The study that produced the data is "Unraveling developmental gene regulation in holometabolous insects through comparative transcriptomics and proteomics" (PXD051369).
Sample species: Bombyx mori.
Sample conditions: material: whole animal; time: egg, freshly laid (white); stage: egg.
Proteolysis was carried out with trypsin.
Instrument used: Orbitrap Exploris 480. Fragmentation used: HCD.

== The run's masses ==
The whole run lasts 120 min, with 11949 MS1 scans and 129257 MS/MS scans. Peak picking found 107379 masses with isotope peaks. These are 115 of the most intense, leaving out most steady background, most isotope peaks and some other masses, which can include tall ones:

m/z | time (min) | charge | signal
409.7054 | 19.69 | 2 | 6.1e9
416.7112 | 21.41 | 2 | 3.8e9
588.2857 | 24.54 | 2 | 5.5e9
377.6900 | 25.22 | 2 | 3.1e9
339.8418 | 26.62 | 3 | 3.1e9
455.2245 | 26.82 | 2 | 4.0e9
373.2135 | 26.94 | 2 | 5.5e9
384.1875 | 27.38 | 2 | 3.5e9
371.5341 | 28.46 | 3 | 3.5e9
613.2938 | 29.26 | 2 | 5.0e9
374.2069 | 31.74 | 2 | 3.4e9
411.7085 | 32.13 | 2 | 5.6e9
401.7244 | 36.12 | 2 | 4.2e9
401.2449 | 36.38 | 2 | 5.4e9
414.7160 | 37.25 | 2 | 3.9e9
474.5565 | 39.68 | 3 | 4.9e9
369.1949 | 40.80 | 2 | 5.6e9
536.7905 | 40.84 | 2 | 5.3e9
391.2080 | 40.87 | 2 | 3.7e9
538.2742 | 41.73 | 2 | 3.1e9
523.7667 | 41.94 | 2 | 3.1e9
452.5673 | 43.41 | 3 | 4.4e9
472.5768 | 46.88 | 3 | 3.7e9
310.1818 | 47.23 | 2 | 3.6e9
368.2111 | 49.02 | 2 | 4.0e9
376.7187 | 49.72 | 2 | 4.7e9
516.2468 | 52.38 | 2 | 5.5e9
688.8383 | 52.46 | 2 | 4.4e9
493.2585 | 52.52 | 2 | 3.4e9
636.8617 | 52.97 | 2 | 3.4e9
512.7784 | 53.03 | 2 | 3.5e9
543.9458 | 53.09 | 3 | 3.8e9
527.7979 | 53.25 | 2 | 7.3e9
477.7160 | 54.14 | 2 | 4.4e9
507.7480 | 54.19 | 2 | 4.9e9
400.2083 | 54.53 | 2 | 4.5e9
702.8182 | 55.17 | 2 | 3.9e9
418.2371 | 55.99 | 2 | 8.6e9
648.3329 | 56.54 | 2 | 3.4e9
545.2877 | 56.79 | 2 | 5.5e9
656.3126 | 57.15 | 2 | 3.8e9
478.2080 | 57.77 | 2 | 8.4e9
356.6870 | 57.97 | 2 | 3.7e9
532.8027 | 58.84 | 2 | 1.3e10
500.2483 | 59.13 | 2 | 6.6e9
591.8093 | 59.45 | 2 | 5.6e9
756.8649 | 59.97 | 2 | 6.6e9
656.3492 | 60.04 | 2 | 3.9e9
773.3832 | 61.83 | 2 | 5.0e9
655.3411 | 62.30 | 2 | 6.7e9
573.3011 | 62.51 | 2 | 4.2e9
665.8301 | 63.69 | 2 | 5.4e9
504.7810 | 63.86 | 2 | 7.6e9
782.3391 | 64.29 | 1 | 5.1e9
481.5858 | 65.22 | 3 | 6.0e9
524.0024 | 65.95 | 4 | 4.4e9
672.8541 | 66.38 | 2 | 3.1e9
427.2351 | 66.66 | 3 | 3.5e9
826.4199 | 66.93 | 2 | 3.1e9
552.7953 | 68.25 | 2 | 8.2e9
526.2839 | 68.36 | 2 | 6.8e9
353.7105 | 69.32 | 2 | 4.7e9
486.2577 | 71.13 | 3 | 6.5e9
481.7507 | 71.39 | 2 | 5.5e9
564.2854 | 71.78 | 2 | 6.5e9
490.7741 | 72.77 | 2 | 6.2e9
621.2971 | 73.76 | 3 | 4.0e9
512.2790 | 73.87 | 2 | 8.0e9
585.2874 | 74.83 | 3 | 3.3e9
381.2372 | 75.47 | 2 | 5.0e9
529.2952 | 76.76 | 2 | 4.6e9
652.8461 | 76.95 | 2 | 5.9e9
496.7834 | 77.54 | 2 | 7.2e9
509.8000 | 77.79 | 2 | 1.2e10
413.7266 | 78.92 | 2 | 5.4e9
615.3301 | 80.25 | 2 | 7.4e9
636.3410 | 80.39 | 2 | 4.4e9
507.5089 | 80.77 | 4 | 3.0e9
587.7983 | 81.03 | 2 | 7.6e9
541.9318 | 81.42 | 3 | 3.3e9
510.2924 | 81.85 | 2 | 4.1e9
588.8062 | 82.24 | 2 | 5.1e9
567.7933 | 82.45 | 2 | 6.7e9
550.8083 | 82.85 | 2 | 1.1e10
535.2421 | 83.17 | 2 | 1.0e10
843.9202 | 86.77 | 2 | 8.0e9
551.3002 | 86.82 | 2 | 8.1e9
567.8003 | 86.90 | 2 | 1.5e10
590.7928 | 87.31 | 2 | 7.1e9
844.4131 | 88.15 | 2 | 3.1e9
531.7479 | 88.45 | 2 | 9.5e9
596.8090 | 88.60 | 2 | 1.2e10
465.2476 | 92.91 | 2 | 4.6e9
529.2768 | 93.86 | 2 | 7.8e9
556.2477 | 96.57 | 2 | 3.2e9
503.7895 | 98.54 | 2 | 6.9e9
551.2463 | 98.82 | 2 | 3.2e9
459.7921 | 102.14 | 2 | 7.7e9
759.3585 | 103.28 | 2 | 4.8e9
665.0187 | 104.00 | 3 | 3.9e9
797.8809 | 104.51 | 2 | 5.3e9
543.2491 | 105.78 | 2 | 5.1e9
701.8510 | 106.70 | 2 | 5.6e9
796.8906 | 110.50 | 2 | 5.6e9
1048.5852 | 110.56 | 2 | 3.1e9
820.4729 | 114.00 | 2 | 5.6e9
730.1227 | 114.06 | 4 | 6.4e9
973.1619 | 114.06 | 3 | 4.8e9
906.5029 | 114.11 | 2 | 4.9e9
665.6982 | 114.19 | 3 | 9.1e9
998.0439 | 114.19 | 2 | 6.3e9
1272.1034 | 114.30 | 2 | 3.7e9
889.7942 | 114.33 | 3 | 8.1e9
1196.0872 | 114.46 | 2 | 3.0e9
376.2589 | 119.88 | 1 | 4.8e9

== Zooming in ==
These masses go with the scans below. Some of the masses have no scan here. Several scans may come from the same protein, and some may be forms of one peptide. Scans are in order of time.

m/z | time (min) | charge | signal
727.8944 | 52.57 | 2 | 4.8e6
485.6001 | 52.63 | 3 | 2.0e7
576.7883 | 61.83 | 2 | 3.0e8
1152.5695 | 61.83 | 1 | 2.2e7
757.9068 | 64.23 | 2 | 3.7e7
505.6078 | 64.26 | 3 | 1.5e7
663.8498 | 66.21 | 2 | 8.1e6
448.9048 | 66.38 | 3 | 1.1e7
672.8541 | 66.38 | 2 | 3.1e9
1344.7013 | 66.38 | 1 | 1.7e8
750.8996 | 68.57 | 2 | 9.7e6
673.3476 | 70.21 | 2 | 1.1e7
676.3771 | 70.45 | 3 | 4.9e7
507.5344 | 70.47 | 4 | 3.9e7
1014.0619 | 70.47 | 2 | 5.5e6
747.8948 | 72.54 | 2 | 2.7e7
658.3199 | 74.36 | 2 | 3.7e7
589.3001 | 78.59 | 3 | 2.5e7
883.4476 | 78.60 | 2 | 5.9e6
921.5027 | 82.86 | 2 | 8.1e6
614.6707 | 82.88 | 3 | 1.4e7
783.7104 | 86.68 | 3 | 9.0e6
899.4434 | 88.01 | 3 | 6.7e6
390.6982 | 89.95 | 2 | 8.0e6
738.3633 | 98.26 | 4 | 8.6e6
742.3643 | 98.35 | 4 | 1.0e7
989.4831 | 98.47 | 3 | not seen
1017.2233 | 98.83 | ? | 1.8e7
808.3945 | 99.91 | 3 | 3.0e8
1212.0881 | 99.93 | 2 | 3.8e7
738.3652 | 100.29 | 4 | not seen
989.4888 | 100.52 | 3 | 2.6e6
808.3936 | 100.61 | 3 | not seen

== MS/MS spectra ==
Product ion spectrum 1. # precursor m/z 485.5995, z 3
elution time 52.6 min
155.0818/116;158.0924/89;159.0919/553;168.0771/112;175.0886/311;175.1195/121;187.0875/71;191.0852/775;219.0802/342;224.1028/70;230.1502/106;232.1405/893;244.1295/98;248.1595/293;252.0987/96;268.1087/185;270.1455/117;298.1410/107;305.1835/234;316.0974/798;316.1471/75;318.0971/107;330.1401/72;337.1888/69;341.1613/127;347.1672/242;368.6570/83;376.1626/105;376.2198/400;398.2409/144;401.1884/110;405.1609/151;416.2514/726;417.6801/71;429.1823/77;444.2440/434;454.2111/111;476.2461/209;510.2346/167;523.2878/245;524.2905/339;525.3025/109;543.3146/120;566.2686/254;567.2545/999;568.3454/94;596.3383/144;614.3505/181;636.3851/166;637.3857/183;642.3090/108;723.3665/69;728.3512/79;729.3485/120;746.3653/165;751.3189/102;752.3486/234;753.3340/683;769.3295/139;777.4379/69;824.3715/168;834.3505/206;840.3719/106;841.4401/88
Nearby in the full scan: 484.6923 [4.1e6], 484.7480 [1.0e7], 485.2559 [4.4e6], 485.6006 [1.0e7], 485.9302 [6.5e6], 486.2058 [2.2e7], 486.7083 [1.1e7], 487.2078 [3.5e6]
Labelled peaks:
248.1595,y2
416.2514,y4
728.3512,y7
841.4401,y8
244.1295,b2
444.2440,b4
543.3146,b5
614.3505,b6
230.1502,y2-18
398.2409,y4-18
642.3090,y6-17
525.3025,b5-18
596.3383,b6-18
Assignment: KDSLVAIS[Dehydrated]QDPATK
Match confidence: 0.35
Alternative assignments: none of these (confidence 0.65)
From: Vitellogenin (VG, Q27309), if the peptide is right

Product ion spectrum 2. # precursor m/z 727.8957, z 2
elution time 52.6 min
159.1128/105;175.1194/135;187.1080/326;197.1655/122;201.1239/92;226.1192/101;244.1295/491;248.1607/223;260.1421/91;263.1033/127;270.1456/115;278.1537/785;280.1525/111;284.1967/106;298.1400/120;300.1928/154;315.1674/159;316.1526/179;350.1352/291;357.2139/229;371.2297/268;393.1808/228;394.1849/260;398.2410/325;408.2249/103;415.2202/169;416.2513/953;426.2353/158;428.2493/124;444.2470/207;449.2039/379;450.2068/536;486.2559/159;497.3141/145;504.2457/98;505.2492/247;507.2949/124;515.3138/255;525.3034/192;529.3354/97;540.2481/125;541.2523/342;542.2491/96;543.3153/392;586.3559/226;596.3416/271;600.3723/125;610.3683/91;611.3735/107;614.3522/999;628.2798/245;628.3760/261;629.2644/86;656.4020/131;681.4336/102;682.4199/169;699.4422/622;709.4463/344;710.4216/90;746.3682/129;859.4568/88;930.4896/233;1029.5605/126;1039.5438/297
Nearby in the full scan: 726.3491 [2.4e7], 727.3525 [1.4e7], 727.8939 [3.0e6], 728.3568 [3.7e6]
Labelled peaks:
248.1607,y2
416.2513,y4
746.3682,y7
859.4568,y8
930.4896,y9
1029.5605,y10
244.1295,b2
426.2353,b4
525.3034,b5
596.3416,b6
1039.5438,b10
398.2410,y4-18
226.1192,b2-18
408.2249,b4-18
507.2949,b5-18
270.1456,internal PAT
284.1967,internal LVA
298.1400,internal DS[Dehydrated]L
371.2297,internal VAIS
Assignment: KDS[Dehydrated]LVAISQDPATK
Match confidence: 0.65
Alternative assignments: KD[Dehydrated]SLVAISQDPATK (confidence 0.20)
These differ only in where the modification sits.
From: Vitellogenin (VG, Q27309)

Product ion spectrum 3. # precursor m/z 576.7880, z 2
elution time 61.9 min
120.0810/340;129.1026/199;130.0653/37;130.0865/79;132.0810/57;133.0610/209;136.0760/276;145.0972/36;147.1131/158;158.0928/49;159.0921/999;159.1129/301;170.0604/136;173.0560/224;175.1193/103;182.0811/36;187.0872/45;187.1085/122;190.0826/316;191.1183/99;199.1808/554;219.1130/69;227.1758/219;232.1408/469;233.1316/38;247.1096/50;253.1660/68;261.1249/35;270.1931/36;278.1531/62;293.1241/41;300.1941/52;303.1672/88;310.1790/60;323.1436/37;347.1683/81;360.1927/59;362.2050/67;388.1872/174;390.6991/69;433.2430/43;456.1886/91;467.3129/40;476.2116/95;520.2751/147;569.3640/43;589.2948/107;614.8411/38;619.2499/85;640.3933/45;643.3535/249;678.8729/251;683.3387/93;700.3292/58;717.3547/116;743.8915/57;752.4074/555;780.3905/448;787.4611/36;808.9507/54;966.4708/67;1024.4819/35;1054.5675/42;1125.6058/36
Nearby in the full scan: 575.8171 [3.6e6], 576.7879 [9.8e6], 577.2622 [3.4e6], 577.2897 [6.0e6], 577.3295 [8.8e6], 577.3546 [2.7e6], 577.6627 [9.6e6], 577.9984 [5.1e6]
Labelled peaks:
147.1131,y1
362.2050,y3
433.2430,y4
520.2751,y5
683.3387,y6
780.3905,y7
390.6991,y7^2+
966.4708,y8
187.1085,b2
129.1026,y1-18
130.0865,y1-17
159.1129,a2
136.0760,Y immonium
159.0921,W immonium
Assignment: SVWPYSASQK
Match confidence: 0.99
From: Vitellogenin (VG, Q27309)

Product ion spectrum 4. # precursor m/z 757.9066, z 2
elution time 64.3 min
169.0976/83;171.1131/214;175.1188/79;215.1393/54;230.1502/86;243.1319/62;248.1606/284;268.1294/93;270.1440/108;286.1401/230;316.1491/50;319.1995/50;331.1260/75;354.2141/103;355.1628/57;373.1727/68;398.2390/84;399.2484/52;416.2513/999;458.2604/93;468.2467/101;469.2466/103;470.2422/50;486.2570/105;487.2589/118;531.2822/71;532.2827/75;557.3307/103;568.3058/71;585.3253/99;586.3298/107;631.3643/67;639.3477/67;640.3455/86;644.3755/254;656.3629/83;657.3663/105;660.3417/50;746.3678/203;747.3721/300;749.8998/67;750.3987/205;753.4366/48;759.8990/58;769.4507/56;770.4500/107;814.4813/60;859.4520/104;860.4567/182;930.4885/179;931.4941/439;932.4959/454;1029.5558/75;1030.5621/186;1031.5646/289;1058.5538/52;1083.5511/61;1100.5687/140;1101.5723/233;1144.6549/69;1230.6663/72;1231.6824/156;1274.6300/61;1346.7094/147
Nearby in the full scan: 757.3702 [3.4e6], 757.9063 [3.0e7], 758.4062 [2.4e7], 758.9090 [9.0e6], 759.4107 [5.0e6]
Labelled peaks:
248.1606,y2
319.1995,y3
416.2513,y4
531.2822,y5
746.3678,y7
859.4520,y8
930.4885,y9
1029.5558,y10
171.1131,b1
286.1401,b2
373.1727,b3
486.2570,b4
585.3253,b5
656.3629,b6
769.4507,b7
230.1502,y2-18
398.2390,y4-18
268.1294,b2-18
355.1628,b3-18
468.2467,b4-18
458.2604,a4
557.3307,a5
270.1440,internal PAT
316.1491,internal DSL
331.1260,internal SQD
Assignment: [Acetyl]-KDSLVAISQDPATK
Match confidence: 0.90
From: Vitellogenin (VG, Q27309)

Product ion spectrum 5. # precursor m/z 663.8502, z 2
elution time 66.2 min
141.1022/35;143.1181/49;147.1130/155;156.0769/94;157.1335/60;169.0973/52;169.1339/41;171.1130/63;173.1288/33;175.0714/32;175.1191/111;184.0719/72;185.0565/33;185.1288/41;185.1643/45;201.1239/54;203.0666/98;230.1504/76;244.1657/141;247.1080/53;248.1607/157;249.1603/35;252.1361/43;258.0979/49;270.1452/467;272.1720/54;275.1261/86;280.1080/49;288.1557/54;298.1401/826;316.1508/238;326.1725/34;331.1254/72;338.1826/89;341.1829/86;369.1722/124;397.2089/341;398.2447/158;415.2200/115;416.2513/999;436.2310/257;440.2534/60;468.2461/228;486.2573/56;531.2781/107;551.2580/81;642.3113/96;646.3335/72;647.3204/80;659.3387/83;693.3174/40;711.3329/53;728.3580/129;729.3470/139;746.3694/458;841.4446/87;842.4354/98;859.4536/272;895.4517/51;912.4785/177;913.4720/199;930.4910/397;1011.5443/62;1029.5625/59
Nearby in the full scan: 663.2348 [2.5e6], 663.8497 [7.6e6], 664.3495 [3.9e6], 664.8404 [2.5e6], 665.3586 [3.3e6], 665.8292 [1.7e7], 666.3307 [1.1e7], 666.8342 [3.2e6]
Labelled peaks: none
Assignment: no confident match

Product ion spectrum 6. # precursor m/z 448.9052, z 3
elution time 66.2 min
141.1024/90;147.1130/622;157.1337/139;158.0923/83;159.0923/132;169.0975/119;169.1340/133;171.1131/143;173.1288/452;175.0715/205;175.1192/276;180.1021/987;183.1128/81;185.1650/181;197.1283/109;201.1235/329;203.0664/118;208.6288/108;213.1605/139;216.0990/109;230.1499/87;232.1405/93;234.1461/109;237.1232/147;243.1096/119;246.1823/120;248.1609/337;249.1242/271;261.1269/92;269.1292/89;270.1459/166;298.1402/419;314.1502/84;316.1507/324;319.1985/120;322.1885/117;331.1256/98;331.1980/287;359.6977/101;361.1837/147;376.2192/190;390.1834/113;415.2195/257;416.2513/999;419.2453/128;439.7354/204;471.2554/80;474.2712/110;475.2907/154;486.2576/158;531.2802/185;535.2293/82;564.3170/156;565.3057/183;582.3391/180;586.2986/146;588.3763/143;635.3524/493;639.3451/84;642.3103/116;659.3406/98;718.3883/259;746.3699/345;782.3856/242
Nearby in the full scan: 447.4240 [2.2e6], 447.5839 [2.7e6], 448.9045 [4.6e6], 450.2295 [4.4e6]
Relative to scan 4, the neutral mass is about 170.10 Da lighter. The peaks in common include scan 4's y2, y3, y4, y5 and y7. Moved by the same mass: scan 4's b3 to 203.0664 (b2 here), b4 to 316.1507 (b3 here), b5 to 415.2195 (b4 here), b6 to 486.2576 (b5 here).
Labelled peaks:
147.1130,y1
248.1609,y2
319.1985,y3
416.2513,y4
208.6288,y4^2+
531.2802,y5
659.3406,y6
746.3699,y7
203.0664,b2
316.1507,b3
415.2195,b4
486.2576,b5
230.1499,y2-18
642.3103,y6-17
298.1402,b3-18
175.0715,a2
270.1459,internal PAT
331.1256,internal SQD
Assignment: DSLVAISQDPATK
Match confidence: 0.99
From: Vitellogenin (VG, Q27309)

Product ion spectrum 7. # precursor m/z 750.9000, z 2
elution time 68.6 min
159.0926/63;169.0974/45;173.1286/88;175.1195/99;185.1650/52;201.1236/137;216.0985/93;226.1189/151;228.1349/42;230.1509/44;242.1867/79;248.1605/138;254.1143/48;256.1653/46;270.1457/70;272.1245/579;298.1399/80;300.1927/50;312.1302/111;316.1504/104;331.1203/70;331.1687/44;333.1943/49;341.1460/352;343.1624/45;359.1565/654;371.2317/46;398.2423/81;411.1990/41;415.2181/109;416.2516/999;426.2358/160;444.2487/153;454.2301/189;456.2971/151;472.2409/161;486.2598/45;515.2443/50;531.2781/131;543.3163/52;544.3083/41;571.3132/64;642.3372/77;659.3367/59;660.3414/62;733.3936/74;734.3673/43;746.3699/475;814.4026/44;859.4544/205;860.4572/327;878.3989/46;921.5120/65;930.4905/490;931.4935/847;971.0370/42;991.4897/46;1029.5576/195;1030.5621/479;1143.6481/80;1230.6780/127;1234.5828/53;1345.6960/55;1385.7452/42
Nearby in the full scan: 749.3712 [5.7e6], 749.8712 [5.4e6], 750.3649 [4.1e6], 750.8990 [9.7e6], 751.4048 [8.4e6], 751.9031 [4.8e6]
Compared with scan 4, the neutral mass is about 14.01 Da lighter. The peaks in common include scan 4's y2, y4, y5, y7, y8, y9 and y10. Shifted by that mass: that scan's b2 to 272.1245, b3 to 359.1565, b4 to 472.2409, b5 to 571.3132.
Labelled peaks:
248.1605,y2
416.2516,y4
531.2781,y5
659.3367,y6
746.3699,y7
859.4544,y8
930.4905,y9
1029.5576,y10
272.1245,b2
359.1565,b3
472.2409,b4
571.3132,b5
230.1509,y2-18
398.2423,y4-18
254.1143,b2-18
341.1460,b3-18
454.2301,b4-18
444.2487,a4
543.3163,a5
169.0974,internal PA
173.1286,internal SL-28
201.1236,internal SL
216.0985,internal SQ
270.1457,internal PAT
298.1399,internal DSL-18
300.1927,internal SLV
316.1504,internal DSL
371.2317,internal SLVA
415.2181,internal DSLV
Assignment: K[Formyl]DSLVAISQDPATK
Match confidence: 0.90
From: Vitellogenin (VG, Q27309)

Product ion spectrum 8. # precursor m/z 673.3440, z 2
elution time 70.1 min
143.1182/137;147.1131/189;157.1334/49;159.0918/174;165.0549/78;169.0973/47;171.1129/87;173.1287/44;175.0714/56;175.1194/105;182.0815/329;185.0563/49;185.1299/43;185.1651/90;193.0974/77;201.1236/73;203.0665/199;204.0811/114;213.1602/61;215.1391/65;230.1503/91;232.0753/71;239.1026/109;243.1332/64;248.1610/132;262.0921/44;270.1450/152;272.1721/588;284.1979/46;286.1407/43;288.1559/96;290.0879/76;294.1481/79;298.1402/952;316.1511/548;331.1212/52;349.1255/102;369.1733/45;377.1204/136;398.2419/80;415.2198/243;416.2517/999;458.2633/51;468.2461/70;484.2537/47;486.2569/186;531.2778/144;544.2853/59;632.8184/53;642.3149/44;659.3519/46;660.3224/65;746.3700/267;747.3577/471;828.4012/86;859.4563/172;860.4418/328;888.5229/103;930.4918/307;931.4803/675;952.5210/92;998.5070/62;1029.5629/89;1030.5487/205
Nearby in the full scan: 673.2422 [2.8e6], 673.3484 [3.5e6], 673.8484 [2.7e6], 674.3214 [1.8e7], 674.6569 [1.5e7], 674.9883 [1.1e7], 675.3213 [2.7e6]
Compared with scan 6, the neutral mass is about 0.98 Da heavier. Shared peaks include that scan's b2, b3, b4, b5, y1, y2, y4 and y5. Shifted by that mass: scan 6's y6 to 660.3224, y7 to 747.3577.
Labelled peaks:
147.1131,y1
248.1610,y2
416.2517,y4
531.2778,y5
660.3224,y6
747.3577,y7
860.4418,y8
931.4803,y9
1030.5487,y10
203.0665,b2
316.1511,b3
415.2198,b4
486.2569,b5
230.1503,y2-18
398.2419,y4-18
642.3149,y6-18
185.0563,b2-18
298.1402,b3-18
468.2461,b5-18
175.0714,a2
288.1559,a3
458.2633,a5
143.1182,internal VA-28
157.1334,internal AI-28
169.0973,internal PA
171.1129,internal VA
173.1287,internal SL-28
185.1299,internal AI
185.1651,internal LV-28
201.1236,internal SL
213.1602,internal LV
270.1450,internal PAT
284.1979,internal LVA
Assignment: DSLVAISQ[Deamidated]DPATK
Match confidence: 0.99
From: Vitellogenin (VG, Q27309)

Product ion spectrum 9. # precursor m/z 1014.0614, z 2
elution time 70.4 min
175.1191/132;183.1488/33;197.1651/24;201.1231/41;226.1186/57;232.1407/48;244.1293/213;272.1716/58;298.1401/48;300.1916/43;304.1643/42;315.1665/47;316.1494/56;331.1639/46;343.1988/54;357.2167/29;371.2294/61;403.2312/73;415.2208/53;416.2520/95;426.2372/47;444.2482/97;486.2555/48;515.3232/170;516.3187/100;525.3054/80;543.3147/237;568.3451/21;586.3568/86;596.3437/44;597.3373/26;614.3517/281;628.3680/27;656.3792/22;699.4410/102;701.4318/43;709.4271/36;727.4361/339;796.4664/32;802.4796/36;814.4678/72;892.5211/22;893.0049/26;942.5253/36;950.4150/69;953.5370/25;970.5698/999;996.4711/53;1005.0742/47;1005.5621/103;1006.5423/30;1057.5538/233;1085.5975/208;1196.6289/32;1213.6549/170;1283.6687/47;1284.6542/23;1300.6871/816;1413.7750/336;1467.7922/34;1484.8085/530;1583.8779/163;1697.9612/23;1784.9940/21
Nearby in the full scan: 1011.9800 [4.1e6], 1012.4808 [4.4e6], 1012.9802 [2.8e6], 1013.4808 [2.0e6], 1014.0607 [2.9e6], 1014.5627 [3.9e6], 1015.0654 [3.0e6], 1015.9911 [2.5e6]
Labelled peaks:
175.1191,y1
304.1643,y2
403.2312,y3
516.3187,y4
701.4318,y5
802.4796,y6
970.5698,y8
1085.5975,y9
1213.6549,y10
1300.6871,y11
1413.7750,y12
1484.8085,y13
1583.8779,y14
244.1293,b2
331.1639,b3
444.2482,b4
543.3147,b5
614.3517,b6
727.4361,b7
814.4678,b8
942.5253,b9
1057.5538,b10
953.5370,y8-17
1196.6289,y10-17
1283.6687,y11-17
1467.7922,y13-17
226.1186,b2-18
426.2372,b4-18
525.3054,b5-18
596.3437,b6-18
709.4271,b7-18
416.2520,a4
515.3232,a5
586.3568,a6
699.4410,a7
201.1231,internal SL
298.1401,internal DSL-18
300.1916,internal SLV
316.1494,internal DSL
371.2294,internal SLVA
415.2208,internal DSLV
568.3451,internal PATK[Carbamidomethyl]I
Assignment: KDSLVAISQDPATK[Carbamidomethyl]IVER
Match confidence: 0.90
From: Vitellogenin (VG, Q27309)

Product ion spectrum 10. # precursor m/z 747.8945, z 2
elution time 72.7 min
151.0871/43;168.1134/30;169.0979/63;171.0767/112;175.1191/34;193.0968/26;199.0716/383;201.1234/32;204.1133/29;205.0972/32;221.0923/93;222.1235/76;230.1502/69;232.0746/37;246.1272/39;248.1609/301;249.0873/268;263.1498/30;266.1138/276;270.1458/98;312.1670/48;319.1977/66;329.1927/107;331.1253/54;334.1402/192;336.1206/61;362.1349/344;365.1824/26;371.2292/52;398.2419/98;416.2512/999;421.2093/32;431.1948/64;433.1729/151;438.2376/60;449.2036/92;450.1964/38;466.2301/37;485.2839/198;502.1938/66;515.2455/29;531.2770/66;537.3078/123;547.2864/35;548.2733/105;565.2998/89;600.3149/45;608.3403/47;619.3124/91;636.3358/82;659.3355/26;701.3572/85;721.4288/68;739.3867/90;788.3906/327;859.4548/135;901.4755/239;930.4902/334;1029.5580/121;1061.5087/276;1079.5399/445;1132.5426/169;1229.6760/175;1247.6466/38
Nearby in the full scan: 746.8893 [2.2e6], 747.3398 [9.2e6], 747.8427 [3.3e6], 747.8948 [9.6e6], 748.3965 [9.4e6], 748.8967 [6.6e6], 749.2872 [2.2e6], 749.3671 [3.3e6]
Against scan 7, this peptide measures about 6.01 Da lighter. Recurring here: scan 7's y2, y4, y5, y6, y8, y9 and y10. Moved by the same mass: that scan's b2 to 266.1138, b4 to 466.2301, b5 to 565.2998.
Labelled peaks:
248.1609,y2
319.1977,y3
416.2512,y4
531.2770,y5
659.3355,y6
859.4548,y8
930.4902,y9
1029.5580,y10
1229.6760,y12
266.1138,b2
466.2301,b4
565.2998,b5
636.3358,b6
1079.5399,b10
1247.6466,b12
230.1502,y2-18
398.2419,y4-18
249.0873,b2-17
336.1206,b3-17
449.2036,b4-17
547.2864,b5-18
548.2733,b5-17
619.3124,b6-17
1061.5087,b10-18
608.3403,a6
739.3867,parent-17^2+
169.0979,internal PA
201.1234,internal SL
270.1458,internal PAT
331.1253,internal SQD
371.2292,internal SLVA
Assignment: KDSLVAISQDPATK + a sodium ion in place of a proton (+21.982 Da) (site open)
Match confidence: 0.90
From: Vitellogenin (VG, Q27309)

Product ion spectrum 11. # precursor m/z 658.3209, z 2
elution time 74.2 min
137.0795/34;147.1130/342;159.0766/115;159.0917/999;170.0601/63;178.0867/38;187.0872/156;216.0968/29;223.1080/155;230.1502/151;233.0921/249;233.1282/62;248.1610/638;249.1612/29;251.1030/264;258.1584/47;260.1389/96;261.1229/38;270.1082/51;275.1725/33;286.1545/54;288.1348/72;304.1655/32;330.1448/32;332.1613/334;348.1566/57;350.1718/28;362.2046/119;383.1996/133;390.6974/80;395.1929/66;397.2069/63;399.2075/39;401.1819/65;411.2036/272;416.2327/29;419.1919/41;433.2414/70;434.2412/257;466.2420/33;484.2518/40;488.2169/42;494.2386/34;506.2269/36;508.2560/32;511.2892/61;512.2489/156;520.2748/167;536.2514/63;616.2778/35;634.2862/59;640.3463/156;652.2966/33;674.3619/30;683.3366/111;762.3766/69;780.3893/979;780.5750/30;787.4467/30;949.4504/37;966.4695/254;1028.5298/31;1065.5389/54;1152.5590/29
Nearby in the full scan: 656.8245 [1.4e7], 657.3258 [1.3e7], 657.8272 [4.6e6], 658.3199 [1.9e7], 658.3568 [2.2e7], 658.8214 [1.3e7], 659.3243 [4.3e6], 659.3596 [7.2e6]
Against scan 3, the neutral mass is about 163.07 Da heavier. Shared peaks include scan 3's y1, y3, y4, y5, y6, y7, y7^2+ and y8. Shifted by that mass: scan 3's b2 to 350.1718 (b3 here).
Labelled peaks:
147.1130,y1
275.1725,y2
362.2046,y3
433.2414,y4
520.2748,y5
683.3366,y6
780.3893,y7
390.6974,y7^2+
966.4695,y8
1065.5389,y9
251.1030,b2
350.1718,b3
536.2514,b4
762.3766,y7-18
949.4504,y8-17
233.0921,b2-18
332.1613,b3-18
223.1080,a2
508.2560,a4
159.0766,internal SA
216.0968,internal SQ
233.1282,internal PY-28
258.1584,internal VW-28
261.1229,internal PY
286.1545,internal VW
330.1448,internal PYS-18
348.1566,internal PYS
419.1919,internal PYSA
506.2269,internal PYSAS
634.2862,internal PYSASQ
159.0917,W immonium
Assignment: YSVWPYSASQK
Match confidence: 0.99
From: Vitellogenin (VG, Q27309)

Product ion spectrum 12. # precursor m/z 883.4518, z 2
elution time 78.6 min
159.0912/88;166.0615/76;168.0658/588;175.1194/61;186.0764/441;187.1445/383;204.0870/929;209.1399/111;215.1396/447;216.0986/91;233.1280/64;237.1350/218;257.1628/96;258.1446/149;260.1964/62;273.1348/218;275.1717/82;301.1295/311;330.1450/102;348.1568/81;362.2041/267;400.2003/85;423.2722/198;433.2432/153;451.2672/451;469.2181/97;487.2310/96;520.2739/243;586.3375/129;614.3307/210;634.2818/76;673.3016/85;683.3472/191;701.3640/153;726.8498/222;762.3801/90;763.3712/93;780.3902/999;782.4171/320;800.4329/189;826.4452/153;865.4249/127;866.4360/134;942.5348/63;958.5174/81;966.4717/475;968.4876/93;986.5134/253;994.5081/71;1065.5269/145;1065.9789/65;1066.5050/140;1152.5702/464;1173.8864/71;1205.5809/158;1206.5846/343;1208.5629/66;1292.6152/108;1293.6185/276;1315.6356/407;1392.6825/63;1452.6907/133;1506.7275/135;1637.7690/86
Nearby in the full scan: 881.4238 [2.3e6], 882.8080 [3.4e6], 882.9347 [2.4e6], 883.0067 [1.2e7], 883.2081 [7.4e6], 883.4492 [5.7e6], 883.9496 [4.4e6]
Against scan 11, the neutral mass is about 450.26 Da heavier. The peaks in common include that scan's y2, y3, y4, y5, y7 and y8. Shifted by that mass: scan 11's b2 to 701.3640 (b6 here), b3 to 800.4329 (b7 here), b4 to 986.5134 (b8 here).
Labelled peaks:
275.1717,y2
362.2041,y3
433.2432,y4
520.2739,y5
780.3902,y7
966.4717,y8
1152.5702,y10
1315.6356,y11
1452.6907,y12
726.8498,y12^2+
215.1396,b2
451.2672,b4
614.3307,b5
701.3640,b6
800.4329,b7
986.5134,b8
257.1628,y2-18
258.1446,y2-17
762.3801,y7-18
763.3712,y7-17
782.4171,b7-18
187.1445,a2
423.2722,a4
586.3375,a5
958.5174,a8
209.1399,internal VH-28
216.0986,internal SQ
237.1350,internal VH
273.1348,internal HY-28
301.1295,internal HY
330.1450,internal PYS-18
348.1568,internal PYS
400.2003,internal VHY
487.2310,internal VHYS
634.2818,internal PYSASQ
159.0912,W immonium
Assignment: TLVHYSVWPYSASQK
Match confidence: 0.99
From: Vitellogenin (VG, Q27309)

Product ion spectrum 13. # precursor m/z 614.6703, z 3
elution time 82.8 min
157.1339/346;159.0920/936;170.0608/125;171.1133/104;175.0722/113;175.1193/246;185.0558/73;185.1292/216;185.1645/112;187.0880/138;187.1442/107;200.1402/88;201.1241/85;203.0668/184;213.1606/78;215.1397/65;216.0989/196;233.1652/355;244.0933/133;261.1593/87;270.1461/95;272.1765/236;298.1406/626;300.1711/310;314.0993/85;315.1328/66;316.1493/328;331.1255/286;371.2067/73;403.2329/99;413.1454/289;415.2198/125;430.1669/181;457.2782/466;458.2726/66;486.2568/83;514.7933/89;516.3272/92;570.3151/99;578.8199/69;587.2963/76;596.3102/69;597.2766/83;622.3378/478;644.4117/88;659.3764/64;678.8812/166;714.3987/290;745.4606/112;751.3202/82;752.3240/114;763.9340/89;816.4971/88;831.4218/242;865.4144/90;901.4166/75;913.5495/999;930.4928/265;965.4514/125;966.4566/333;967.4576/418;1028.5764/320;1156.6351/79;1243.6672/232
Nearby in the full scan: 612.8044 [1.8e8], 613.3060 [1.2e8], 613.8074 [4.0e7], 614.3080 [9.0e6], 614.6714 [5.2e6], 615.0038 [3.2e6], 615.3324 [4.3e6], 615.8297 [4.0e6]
Against scan 6, the neutral mass is about 497.30 Da heavier. The peaks in common include scan 6's b2, b3, b4 and b5. Moved by the same mass, divided by the ion's charge: scan 6's y1 to 644.4117 (y5 here), y2 to 745.4606 (y6 here), y3 to 816.4971 (y7 here), y4 to 913.5495 (y8 here), y4^2+ to 457.2782 (y8^2+ here).
Labelled peaks:
175.1193,y1
403.2329,y3
644.4117,y5
745.4606,y6
816.4971,y7
913.5495,y8
457.2782,y8^2+
1028.5764,y9
514.7933,y9^2+
1156.6351,y10
578.8199,y10^2+
1243.6672,y11
622.3378,y11^2+
678.8812,y12^2+
714.3987,y13^2+
763.9340,y14^2+
203.0668,b2
316.1493,b3
415.2198,b4
486.2568,b5
185.0558,b2-18
298.1406,b3-18
175.0722,a2
157.1339,internal AI-28
171.1133,internal VA
185.1292,internal AI
185.1645,internal LV-28
201.1241,internal SL
213.1606,internal LV
216.0989,internal SQ
244.0933,internal QD
270.1461,internal PAT
331.1255,internal SQD
Assignment: DSLVAISQDPATKIVER
Match confidence: 0.99
From: Vitellogenin (VG, Q27309)

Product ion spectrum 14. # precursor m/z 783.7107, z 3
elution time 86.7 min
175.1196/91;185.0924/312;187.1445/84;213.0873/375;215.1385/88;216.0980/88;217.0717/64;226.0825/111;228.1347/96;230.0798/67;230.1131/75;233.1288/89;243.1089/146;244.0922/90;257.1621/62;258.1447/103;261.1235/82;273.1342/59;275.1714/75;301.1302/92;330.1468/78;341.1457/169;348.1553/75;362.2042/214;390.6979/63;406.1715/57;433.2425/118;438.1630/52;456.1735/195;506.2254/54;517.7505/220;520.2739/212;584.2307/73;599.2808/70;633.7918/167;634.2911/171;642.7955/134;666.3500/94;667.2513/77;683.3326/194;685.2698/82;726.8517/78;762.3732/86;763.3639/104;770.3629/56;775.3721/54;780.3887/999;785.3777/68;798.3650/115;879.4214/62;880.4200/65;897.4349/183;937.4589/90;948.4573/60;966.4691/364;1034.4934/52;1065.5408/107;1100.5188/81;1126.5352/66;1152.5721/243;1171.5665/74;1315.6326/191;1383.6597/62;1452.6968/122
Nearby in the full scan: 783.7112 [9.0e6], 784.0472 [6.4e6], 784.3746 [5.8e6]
Relative to scan 12, this peptide measures about 583.22 Da heavier. The peaks in common include scan 12's y4, y5, y7, y8, y10, y11, y12 and y12^2+. Moved by the same mass: that scan's b2 to 798.3650 (b7 here), b4 to 1034.4934 (b9 here), b7 to 1383.6597 (b12 here).
Labelled peaks:
275.1714,y2
362.2042,y3
433.2425,y4
520.2739,y5
683.3326,y6
780.3887,y7
390.6979,y7^2+
966.4691,y8
1065.5408,y9
1152.5721,y10
1315.6326,y11
1452.6968,y12
726.8517,y12^2+
1126.5352,y19^2+
213.0873,b2
341.1457,b3
456.1735,b4
584.2307,b5
798.3650,b7
897.4349,b8
1034.4934,b9
517.7505,b9^2+
599.2808,b10^2+
642.7955,b11^2+
1383.6597,b12
785.3777,b13^2+
257.1621,y2-18
258.1447,y2-17
762.3732,y7-18
763.3639,y7-17
948.4573,y8-18
438.1630,b4-18
879.4214,b8-18
633.7918,b11-18^2+
634.2911,b11-17^2+
185.0924,a2
187.1445,internal TL-28
215.1385,internal TL
216.0980,internal SQ
230.1131,internal QT
233.1288,internal PY-28
244.0922,internal DQ
261.1235,internal PY
273.1342,internal HY-28
301.1302,internal HY
330.1468,internal PYS-18
348.1553,internal PYS
506.2254,internal PYSAS
880.4200,b8-18 isotope
Assignment: PDQDQTLVHYSVWPYSASQK
Match confidence: 0.99
From: Vitellogenin (VG, Q27309)

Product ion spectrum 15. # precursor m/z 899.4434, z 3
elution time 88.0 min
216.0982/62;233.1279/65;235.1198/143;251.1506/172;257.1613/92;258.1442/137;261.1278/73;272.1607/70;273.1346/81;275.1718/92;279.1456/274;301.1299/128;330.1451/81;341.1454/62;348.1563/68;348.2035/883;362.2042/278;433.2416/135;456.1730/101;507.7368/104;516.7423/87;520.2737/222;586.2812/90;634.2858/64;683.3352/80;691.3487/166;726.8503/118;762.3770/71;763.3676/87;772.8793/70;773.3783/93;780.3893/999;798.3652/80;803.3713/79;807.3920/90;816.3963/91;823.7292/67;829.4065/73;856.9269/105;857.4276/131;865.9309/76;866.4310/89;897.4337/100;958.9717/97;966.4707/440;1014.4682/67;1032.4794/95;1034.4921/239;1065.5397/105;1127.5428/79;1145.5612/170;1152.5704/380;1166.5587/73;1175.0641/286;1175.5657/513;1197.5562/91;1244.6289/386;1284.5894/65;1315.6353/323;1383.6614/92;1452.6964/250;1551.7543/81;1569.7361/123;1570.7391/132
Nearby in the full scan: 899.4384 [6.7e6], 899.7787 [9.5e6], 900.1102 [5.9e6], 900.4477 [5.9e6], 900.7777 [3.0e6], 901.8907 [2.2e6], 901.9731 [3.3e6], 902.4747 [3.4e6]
Against scan 14, this peptide measures about 347.20 Da heavier. Shared peaks include scan 14's y6, y7, y8, y9, y10, y11, y12 and y12^2+. Shifted by that mass, divided by the ion's charge: scan 14's b4 to 803.3713 (b7 here), b7 to 1145.5612 (b10 here), b8 to 1244.6289 (b11 here), b9^2+ to 691.3487 (b12^2+ here), b10^2+ to 772.8793 (b13^2+ here).
Labelled peaks:
275.1718,y2
362.2042,y3
433.2416,y4
520.2737,y5
683.3352,y6
780.3893,y7
966.4707,y8
1065.5397,y9
1152.5704,y10
1315.6353,y11
1452.6964,y12
726.8503,y12^2+
1551.7543,y13
1175.0641,y20^2+
348.2035,b3
803.3713,b7
1032.4794,b9
516.7423,b9^2+
1145.5612,b10
1244.6289,b11
691.3487,b12^2+
772.8793,b13^2+
816.3963,b14^2+
865.9309,b15^2+
958.9717,b16^2+
257.1613,y2-18
258.1442,y2-17
762.3770,y7-18
763.3676,y7-17
1166.5587,y20-17^2+
1014.4682,b9-18
507.7368,b9-18^2+
1127.5428,b10-18
807.3920,b14-18^2+
856.9269,b15-18^2+
216.0982,internal SQ
235.1198,internal HP
251.1506,internal LH
273.1346,internal HY-28
301.1299,internal HY
330.1451,internal PYS-18
341.1454,internal PDQ
348.1563,internal PYS
456.1730,internal PDQD
634.2858,internal PYSASQ
773.3783,b13^2+ isotope
857.4276,b15-18^2+ isotope
866.4310,b15^2+ isotope
1175.5657,y20^2+ isotope
Assignment: PLHPDQDQTLVHYSVWPYSASQK
Match confidence: 0.99
From: Vitellogenin (VG, Q27309)

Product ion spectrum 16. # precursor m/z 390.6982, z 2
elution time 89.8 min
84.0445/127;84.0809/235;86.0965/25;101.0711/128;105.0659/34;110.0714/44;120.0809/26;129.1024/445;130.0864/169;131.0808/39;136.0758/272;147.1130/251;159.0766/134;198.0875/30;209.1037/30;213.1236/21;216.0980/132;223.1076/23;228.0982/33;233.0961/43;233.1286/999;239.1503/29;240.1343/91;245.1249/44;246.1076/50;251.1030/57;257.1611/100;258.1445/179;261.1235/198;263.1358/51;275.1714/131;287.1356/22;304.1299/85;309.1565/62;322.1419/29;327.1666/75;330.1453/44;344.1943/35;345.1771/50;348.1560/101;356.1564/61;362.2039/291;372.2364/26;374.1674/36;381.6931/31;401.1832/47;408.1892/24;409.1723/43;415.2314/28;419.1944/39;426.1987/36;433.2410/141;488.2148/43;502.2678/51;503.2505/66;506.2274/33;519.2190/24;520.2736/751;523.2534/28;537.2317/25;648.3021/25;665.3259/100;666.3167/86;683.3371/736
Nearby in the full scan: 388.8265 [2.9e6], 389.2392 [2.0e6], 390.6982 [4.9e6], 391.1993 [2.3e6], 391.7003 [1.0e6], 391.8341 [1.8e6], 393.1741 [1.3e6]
Relative to scan 3, this peptide measures about 372.18 Da lighter. The peaks in common include scan 3's y1, y3, y4, y5 and y6.
Labelled peaks:
147.1130,y1
275.1714,y2
362.2039,y3
433.2410,y4
520.2736,y5
683.3371,y6
261.1235,b2
348.1560,b3
419.1944,b4
506.2274,b5
129.1024,y1-18
130.0864,y1-17
257.1611,y2-18
258.1445,y2-17
344.1943,y3-18
345.1771,y3-17
415.2314,y4-18
502.2678,y5-18
503.2505,y5-17
665.3259,y6-18
666.3167,y6-17
330.1453,b3-18
401.1832,b4-18
488.2148,b5-18
233.1286,a2
381.6931,parent-18^2+
131.0808,internal SA-28
159.0766,internal SA
198.0875,internal SQ-18
216.0980,internal SQ
223.1076,internal YS-28
228.0982,internal SAS-18
246.1076,internal SAS
251.1030,internal YS
287.1356,internal ASQ
304.1299,internal YSA-18
322.1419,internal YSA
374.1674,internal SASQ
409.1723,internal YSAS
84.0445,Q-17 immonium
84.0809,K-17 immonium
101.0711,Q immonium
136.0758,Y immonium
Assignment: PYSASQK
Match confidence: 0.99
From: Vitellogenin (VG, Q27309)

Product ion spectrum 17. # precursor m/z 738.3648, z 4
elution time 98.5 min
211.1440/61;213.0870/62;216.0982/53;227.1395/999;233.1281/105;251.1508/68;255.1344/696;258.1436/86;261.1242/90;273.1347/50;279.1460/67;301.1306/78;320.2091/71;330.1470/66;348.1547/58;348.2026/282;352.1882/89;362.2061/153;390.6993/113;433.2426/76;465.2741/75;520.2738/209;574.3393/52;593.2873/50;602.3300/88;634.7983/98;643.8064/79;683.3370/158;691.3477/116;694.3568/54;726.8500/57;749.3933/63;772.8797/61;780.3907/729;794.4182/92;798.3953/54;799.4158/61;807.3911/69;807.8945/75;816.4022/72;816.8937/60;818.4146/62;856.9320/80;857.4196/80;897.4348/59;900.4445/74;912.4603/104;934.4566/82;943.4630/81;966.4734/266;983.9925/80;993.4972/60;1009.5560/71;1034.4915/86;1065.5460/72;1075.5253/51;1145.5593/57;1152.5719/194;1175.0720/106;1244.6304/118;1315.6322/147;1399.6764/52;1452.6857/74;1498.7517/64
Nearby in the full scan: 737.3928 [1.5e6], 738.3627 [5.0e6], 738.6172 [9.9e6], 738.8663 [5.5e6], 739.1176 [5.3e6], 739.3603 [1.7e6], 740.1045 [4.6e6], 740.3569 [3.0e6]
Against scan 15, this peptide measures about 254.12 Da heavier. Shared peaks include that scan's y7, y8, y9, y10, y11, y12, y12^2+ and y20^2+. Shifted by that mass, divided by the ion's charge: that scan's b3 to 602.3300 (b5 here), b9^2+ to 643.8064 (b11^2+ here), b10 to 1399.6764 (b12 here), b11 to 1498.7517 (b13 here), b12^2+ to 818.4146 (b14^2+ here).
Labelled peaks:
362.2061,y3
433.2426,y4
520.2738,y5
683.3370,y6
780.3907,y7
390.6993,y7^2+
966.4734,y8
1065.5460,y9
1152.5719,y10
1315.6322,y11
1452.6857,y12
726.8500,y12^2+
1175.0720,y20^2+
255.1344,b2
352.1882,b3
465.2741,b4
602.3300,b5
593.2873,b10^2+
643.8064,b11^2+
1399.6764,b12
1498.7517,b13
818.4146,b14^2+
943.4630,b16^2+
258.1436,y2-17
634.7983,b11-18^2+
691.3477,b12-18^2+
934.4566,b16-18^2+
983.9925,b17-18^2+
227.1395,a2
574.3393,a5
211.1440,internal PL
213.0870,internal PD
216.0982,internal SQ
233.1281,internal PY-28
251.1508,internal LH
261.1242,internal PY
273.1347,internal HY-28
301.1306,internal HY
330.1470,internal PYS-18
348.1547,internal PYS
348.2026,internal PLH
Assignment: [Delta:H(2)C(2)]-VEPLHPDQDQTLVHYSVWPYSASQK
Match confidence: 0.85
Alternative assignments: none of these (confidence 0.15)
From: Vitellogenin (VG, Q27309)

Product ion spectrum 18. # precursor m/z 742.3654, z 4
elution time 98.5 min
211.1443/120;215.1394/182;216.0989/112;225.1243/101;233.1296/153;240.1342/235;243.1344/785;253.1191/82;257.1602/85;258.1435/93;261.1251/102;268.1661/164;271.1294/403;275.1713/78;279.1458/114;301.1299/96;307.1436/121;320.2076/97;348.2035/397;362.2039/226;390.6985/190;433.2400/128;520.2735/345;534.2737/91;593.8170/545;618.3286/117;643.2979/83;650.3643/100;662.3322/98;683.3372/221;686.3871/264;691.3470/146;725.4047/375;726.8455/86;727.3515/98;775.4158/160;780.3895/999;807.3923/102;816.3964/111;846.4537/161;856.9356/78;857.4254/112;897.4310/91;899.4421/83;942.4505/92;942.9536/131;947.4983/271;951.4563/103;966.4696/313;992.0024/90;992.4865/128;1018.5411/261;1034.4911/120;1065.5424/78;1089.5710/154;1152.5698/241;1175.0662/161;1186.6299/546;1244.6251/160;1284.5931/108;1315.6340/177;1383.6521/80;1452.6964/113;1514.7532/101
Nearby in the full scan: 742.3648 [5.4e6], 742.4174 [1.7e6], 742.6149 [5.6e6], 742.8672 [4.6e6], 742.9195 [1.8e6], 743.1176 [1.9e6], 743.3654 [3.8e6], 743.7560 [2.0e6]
Compared with scan 17, the neutral mass is about 16.00 Da heavier. Recurring here: scan 17's y7^2+, y8, y9, y10, y11, y12, y12^2+ and y20^2+. Shifted by that mass, divided by the ion's charge: that scan's b2 to 271.1294, b5 to 618.3286, b13 to 1514.7532, b16^2+ to 951.4563.
Labelled peaks:
275.1713,y2
362.2039,y3
433.2400,y4
520.2735,y5
683.3372,y6
780.3895,y7
390.6985,y7^2+
966.4696,y8
1065.5424,y9
1152.5698,y10
1315.6340,y11
1452.6964,y12
726.8455,y12^2+
1175.0662,y20^2+
899.4421,y23^3+
942.4505,y24^3+
271.1294,b2
618.3286,b5
1514.7532,b13
951.4563,b16^2+
816.3964,b20^3+
257.1602,y2-18
258.1435,y2-17
253.1191,b2-18
1284.5931,b11-18
992.4865,b17-17^2+
243.1344,a2
211.1443,internal PL
215.1394,internal TL
216.0989,internal SQ
233.1296,internal PY-28
261.1251,internal PY
301.1299,internal HY
348.2035,internal PLH
727.3515,y12^2+ isotope
Assignment: [Acetyl]-VEPLHPDQDQTLVHYSVWPYSASQK
Match confidence: 0.80
Alternative assignments: none of these (confidence 0.20)
From: Vitellogenin (VG, Q27309), if the peptide is right

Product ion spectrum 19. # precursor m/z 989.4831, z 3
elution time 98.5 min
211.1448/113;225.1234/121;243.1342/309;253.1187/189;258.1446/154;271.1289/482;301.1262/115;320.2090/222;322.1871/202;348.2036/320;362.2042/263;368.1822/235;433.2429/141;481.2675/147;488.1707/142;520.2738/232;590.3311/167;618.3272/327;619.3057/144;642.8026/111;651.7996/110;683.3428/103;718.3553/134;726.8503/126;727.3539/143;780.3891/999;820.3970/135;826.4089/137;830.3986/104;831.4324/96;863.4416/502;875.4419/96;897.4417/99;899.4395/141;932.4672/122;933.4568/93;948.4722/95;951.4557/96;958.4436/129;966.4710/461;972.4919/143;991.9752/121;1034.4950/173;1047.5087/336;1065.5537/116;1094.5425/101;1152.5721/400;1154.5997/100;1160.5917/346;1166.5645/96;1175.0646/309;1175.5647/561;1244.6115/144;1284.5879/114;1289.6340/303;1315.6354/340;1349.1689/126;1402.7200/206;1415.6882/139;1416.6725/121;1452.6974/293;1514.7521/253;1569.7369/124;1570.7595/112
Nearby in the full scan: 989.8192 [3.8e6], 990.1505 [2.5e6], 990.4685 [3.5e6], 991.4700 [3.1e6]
Relative to scan 17, this peptide measures about 16.00 Da heavier. The peaks in common include that scan's y6, y7, y8, y10, y11, y12, y12^2+ and y20^2+. Shifted by that mass, divided by the ion's charge: scan 17's b2 to 271.1289, b3 to 368.1822, b4 to 481.2675, b5 to 618.3272, b11^2+ to 651.7996.
Labelled peaks:
362.2042,y3
433.2429,y4
520.2738,y5
683.3428,y6
780.3891,y7
966.4710,y8
1152.5721,y10
1315.6354,y11
1452.6974,y12
726.8503,y12^2+
1175.0646,y20^2+
899.4395,y23^3+
271.1289,b2
368.1822,b3
481.2675,b4
618.3272,b5
830.3986,b7
651.7996,b11^2+
1415.6882,b12
1514.7521,b13
826.4089,b14^2+
951.4557,b16^2+
258.1446,y2-17
253.1187,b2-18
1284.5879,b11-18
642.8026,b11-18^2+
243.1342,a2
590.3311,a5
211.1448,internal PL
348.2036,internal PLH
727.3539,y12^2+ isotope
1175.5647,y20^2+ isotope
Assignment: [Acetyl]-VEPLHPDQDQTLVHYSVWPYSASQK
Match confidence: 0.85
Alternative assignments: none of these (confidence 0.15)
From: Vitellogenin (VG, Q27309)

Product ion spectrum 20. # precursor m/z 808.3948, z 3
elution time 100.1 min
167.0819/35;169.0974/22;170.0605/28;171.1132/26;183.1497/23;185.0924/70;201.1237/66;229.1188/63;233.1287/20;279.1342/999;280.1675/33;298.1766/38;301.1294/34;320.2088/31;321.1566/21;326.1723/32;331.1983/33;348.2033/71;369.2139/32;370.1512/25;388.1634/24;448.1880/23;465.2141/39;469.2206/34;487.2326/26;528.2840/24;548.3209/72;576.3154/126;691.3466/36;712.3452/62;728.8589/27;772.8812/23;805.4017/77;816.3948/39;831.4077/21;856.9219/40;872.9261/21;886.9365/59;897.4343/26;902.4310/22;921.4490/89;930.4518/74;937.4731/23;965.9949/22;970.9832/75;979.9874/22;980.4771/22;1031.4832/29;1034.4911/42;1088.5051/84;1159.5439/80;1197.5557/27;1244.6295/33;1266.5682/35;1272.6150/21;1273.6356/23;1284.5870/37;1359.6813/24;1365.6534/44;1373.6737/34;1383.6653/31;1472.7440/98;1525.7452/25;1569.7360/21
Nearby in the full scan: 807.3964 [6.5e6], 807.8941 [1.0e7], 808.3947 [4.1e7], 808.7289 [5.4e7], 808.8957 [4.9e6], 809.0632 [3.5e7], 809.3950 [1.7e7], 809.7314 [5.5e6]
Labelled peaks:
279.1342,y2
465.2141,y3
229.1188,b2
326.1723,b3
576.3154,b5
1031.4832,b9
1159.5439,b10
1373.6737,b12
1472.7440,b13
805.4017,b14^2+
886.9365,b15^2+
930.4518,b16^2+
979.9874,b17^2+
921.4490,b16-18^2+
970.9832,b17-18^2+
201.1237,a2
298.1766,a3
548.3209,a5
301.1294,internal HY
348.2033,internal PLH
370.1512,internal HYS-18
388.1634,internal HYS
487.2326,internal VHYS
Assignment: VEPLHPDQDQTLVHYSVWPY
Match confidence: 0.99
From: Vitellogenin (VG, Q27309)

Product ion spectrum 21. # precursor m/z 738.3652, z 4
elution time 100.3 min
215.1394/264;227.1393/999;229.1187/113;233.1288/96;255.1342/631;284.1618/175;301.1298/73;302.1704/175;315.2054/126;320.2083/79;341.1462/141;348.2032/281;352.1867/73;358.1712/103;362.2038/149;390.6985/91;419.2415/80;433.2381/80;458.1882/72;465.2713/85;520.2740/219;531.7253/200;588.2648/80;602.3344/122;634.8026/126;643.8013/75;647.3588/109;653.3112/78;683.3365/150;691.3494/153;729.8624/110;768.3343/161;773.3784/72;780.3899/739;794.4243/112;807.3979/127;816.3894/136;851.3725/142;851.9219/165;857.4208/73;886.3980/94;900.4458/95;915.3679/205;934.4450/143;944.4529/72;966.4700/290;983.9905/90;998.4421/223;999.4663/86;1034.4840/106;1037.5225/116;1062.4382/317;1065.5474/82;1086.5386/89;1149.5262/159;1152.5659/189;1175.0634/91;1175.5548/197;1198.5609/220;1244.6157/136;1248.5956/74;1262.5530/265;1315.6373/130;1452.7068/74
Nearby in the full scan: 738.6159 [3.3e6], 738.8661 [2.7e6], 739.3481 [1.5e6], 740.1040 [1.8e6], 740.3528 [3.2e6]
Same precursor as scan 17, but 2 min later. Shared peaks include that scan's y6, y7, y7^2+, y8, y9, y10, y11 and y20^2+.
Labelled peaks:
362.2038,y3
433.2381,y4
520.2740,y5
683.3365,y6
780.3899,y7
390.6985,y7^2+
966.4700,y8
1065.5474,y9
1152.5659,y10
1315.6373,y11
1175.0634,y20^2+
255.1342,b2
352.1867,b3
465.2713,b4
602.3344,b5
643.8013,b11^2+
634.8026,b11-18^2+
934.4450,b16-18^2+
983.9905,b17-18^2+
227.1393,a2
215.1394,internal TL
301.1298,internal HY
341.1462,internal PDQ
348.2032,internal PLH
1175.5548,y20^2+ isotope
Assignment: [Delta:H(2)C(2)]-VEPLHPDQDQTLVHYSVWPYSASQK
Match confidence: 0.85
Alternative assignments: none of these (confidence 0.15)
From: Vitellogenin (VG, Q27309)

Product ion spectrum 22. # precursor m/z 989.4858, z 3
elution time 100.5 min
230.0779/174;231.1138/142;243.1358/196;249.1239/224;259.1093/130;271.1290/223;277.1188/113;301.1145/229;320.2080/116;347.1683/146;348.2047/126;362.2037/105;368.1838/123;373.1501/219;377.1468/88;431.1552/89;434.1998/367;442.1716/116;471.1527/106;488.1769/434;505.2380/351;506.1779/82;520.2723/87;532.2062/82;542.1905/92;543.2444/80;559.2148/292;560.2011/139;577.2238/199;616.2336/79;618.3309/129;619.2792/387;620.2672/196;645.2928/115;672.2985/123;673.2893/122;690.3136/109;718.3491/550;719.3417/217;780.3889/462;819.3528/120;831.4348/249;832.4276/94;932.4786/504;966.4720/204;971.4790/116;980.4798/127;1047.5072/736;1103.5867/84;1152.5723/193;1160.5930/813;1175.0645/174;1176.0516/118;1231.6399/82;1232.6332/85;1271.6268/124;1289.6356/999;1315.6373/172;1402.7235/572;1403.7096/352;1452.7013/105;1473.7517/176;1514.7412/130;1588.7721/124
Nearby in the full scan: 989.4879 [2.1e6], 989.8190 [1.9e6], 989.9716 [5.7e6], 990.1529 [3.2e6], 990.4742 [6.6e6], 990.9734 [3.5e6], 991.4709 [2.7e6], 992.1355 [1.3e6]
Labelled peaks:
362.2037,y3
520.2723,y5
780.3889,y7
966.4720,y8
1152.5723,y10
1315.6373,y11
1452.7013,y12
1175.0645,y20^2+
271.1290,b2
368.1838,b3
618.3309,b5
1514.7412,b13
718.3491,y12-17^2+
243.1358,a2
348.2047,internal PLH
Assignment: [Acetyl]-VEPLHPDQDQTLVHYSVWPYSASQK
Match confidence: 0.40
Alternative assignments: none of these (confidence 0.60)
From: Vitellogenin (VG, Q27309), if the peptide is right

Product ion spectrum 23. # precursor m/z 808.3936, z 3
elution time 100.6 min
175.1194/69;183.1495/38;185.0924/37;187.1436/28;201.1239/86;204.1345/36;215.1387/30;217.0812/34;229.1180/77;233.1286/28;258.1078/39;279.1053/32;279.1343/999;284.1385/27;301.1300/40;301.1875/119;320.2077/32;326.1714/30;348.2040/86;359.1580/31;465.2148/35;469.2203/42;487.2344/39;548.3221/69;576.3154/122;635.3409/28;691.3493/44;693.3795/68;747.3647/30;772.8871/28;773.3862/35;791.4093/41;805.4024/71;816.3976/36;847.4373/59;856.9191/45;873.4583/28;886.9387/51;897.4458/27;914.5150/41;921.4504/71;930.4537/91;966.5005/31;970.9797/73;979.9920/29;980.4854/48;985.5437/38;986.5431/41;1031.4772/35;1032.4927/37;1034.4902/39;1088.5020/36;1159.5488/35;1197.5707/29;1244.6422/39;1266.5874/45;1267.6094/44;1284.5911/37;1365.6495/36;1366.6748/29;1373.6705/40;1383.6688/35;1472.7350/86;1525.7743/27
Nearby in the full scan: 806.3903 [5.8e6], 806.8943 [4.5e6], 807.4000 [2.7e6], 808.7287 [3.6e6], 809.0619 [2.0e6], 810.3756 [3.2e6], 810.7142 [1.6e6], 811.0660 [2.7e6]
Same precursor as scan 20. The peaks in common include that scan's b12, b13, b14^2+, b15^2+, b16^2+, b17^2+, y2 and y3.
Labelled peaks:
279.1343,y2
465.2148,y3
229.1180,b2
326.1714,b3
576.3154,b5
1031.4772,b9
1159.5488,b10
1373.6705,b12
1472.7350,b13
805.4024,b14^2+
886.9387,b15^2+
930.4537,b16^2+
979.9920,b17^2+
1032.4927,y8-18
921.4504,b16-18^2+
970.9797,b17-18^2+
201.1239,a2
548.3221,a5
187.1436,internal TL-28
215.1387,internal TL
284.1385,internal WP
301.1300,internal HY
348.2040,internal PLH
487.2344,internal VHYS
980.4854,b17^2+ isotope
Assignment: VEPLHPDQDQTLVHYSVWPY
Match confidence: 0.99
From: Vitellogenin (VG, Q27309)

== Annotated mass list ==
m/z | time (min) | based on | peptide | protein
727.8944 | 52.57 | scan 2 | KDS[Dehydrated]LVAISQDPATK (site uncertain) | VG
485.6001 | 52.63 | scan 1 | KDSLVAIS[Dehydrated]QDPATK (only a guess) | VG, if the peptide is right
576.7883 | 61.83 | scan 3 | SVWPYSASQK | VG
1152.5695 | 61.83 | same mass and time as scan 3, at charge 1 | SVWPYSASQK | VG
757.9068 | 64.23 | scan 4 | [Acetyl]-KDSLVAISQDPATK | VG
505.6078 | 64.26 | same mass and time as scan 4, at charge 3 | [Acetyl]-KDSLVAISQDPATK | VG
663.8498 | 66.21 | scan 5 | unassigned | -
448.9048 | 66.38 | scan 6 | DSLVAISQDPATK | VG
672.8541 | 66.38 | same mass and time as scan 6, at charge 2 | DSLVAISQDPATK | VG
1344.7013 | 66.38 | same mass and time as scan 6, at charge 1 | DSLVAISQDPATK | VG
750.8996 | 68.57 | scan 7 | K[Formyl]DSLVAISQDPATK | VG
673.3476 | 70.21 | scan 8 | DSLVAISQ[Deamidated]DPATK | VG
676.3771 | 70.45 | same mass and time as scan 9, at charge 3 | KDSLVAISQDPATK[Carbamidomethyl]IVER | VG
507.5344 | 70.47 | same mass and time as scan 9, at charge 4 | KDSLVAISQDPATK[Carbamidomethyl]IVER | VG
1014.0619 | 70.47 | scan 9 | KDSLVAISQDPATK[Carbamidomethyl]IVER | VG
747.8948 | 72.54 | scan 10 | KDSLVAISQDPATK + a sodium ion in place of a proton (+21.982 Da) (site open) | VG
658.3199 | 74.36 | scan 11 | YSVWPYSASQK | VG
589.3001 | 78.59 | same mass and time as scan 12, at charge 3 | TLVHYSVWPYSASQK | VG
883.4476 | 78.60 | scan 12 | TLVHYSVWPYSASQK | VG
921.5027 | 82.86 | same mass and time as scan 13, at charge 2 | DSLVAISQDPATKIVER | VG
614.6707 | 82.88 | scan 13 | DSLVAISQDPATKIVER | VG
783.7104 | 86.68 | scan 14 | PDQDQTLVHYSVWPYSASQK | VG
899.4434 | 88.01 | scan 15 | PLHPDQDQTLVHYSVWPYSASQK | VG
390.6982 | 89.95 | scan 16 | PYSASQK | VG
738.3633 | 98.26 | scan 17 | [Delta:H(2)C(2)]-VEPLHPDQDQTLVHYSVWPYSASQK | VG
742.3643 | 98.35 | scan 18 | [Acetyl]-VEPLHPDQDQTLVHYSVWPYSASQK (uncertain) | VG, if the peptide is right
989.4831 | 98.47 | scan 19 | [Acetyl]-VEPLHPDQDQTLVHYSVWPYSASQK | VG
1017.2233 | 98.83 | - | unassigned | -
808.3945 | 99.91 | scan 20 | VEPLHPDQDQTLVHYSVWPY | VG
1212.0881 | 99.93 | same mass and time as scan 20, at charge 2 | VEPLHPDQDQTLVHYSVWPY | VG
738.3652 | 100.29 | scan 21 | [Delta:H(2)C(2)]-VEPLHPDQDQTLVHYSVWPYSASQK | VG
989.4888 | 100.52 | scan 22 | [Acetyl]-VEPLHPDQDQTLVHYSVWPYSASQK (only a guess) | VG, if the peptide is right
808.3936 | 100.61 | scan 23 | VEPLHPDQDQTLVHYSVWPY | VG

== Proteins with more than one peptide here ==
- Scans 2, 3, 4, 6, 7, 8, 9, 10, 11, 12, 13, 14, 15, 16, 17, 19, 20, 21 and 23: 12 peptides of Vitellogenin (VG, Q27309). These scans cover residues 1033-1075 of its 1782 residues. Scans 1, 18 and 22 may belong here too.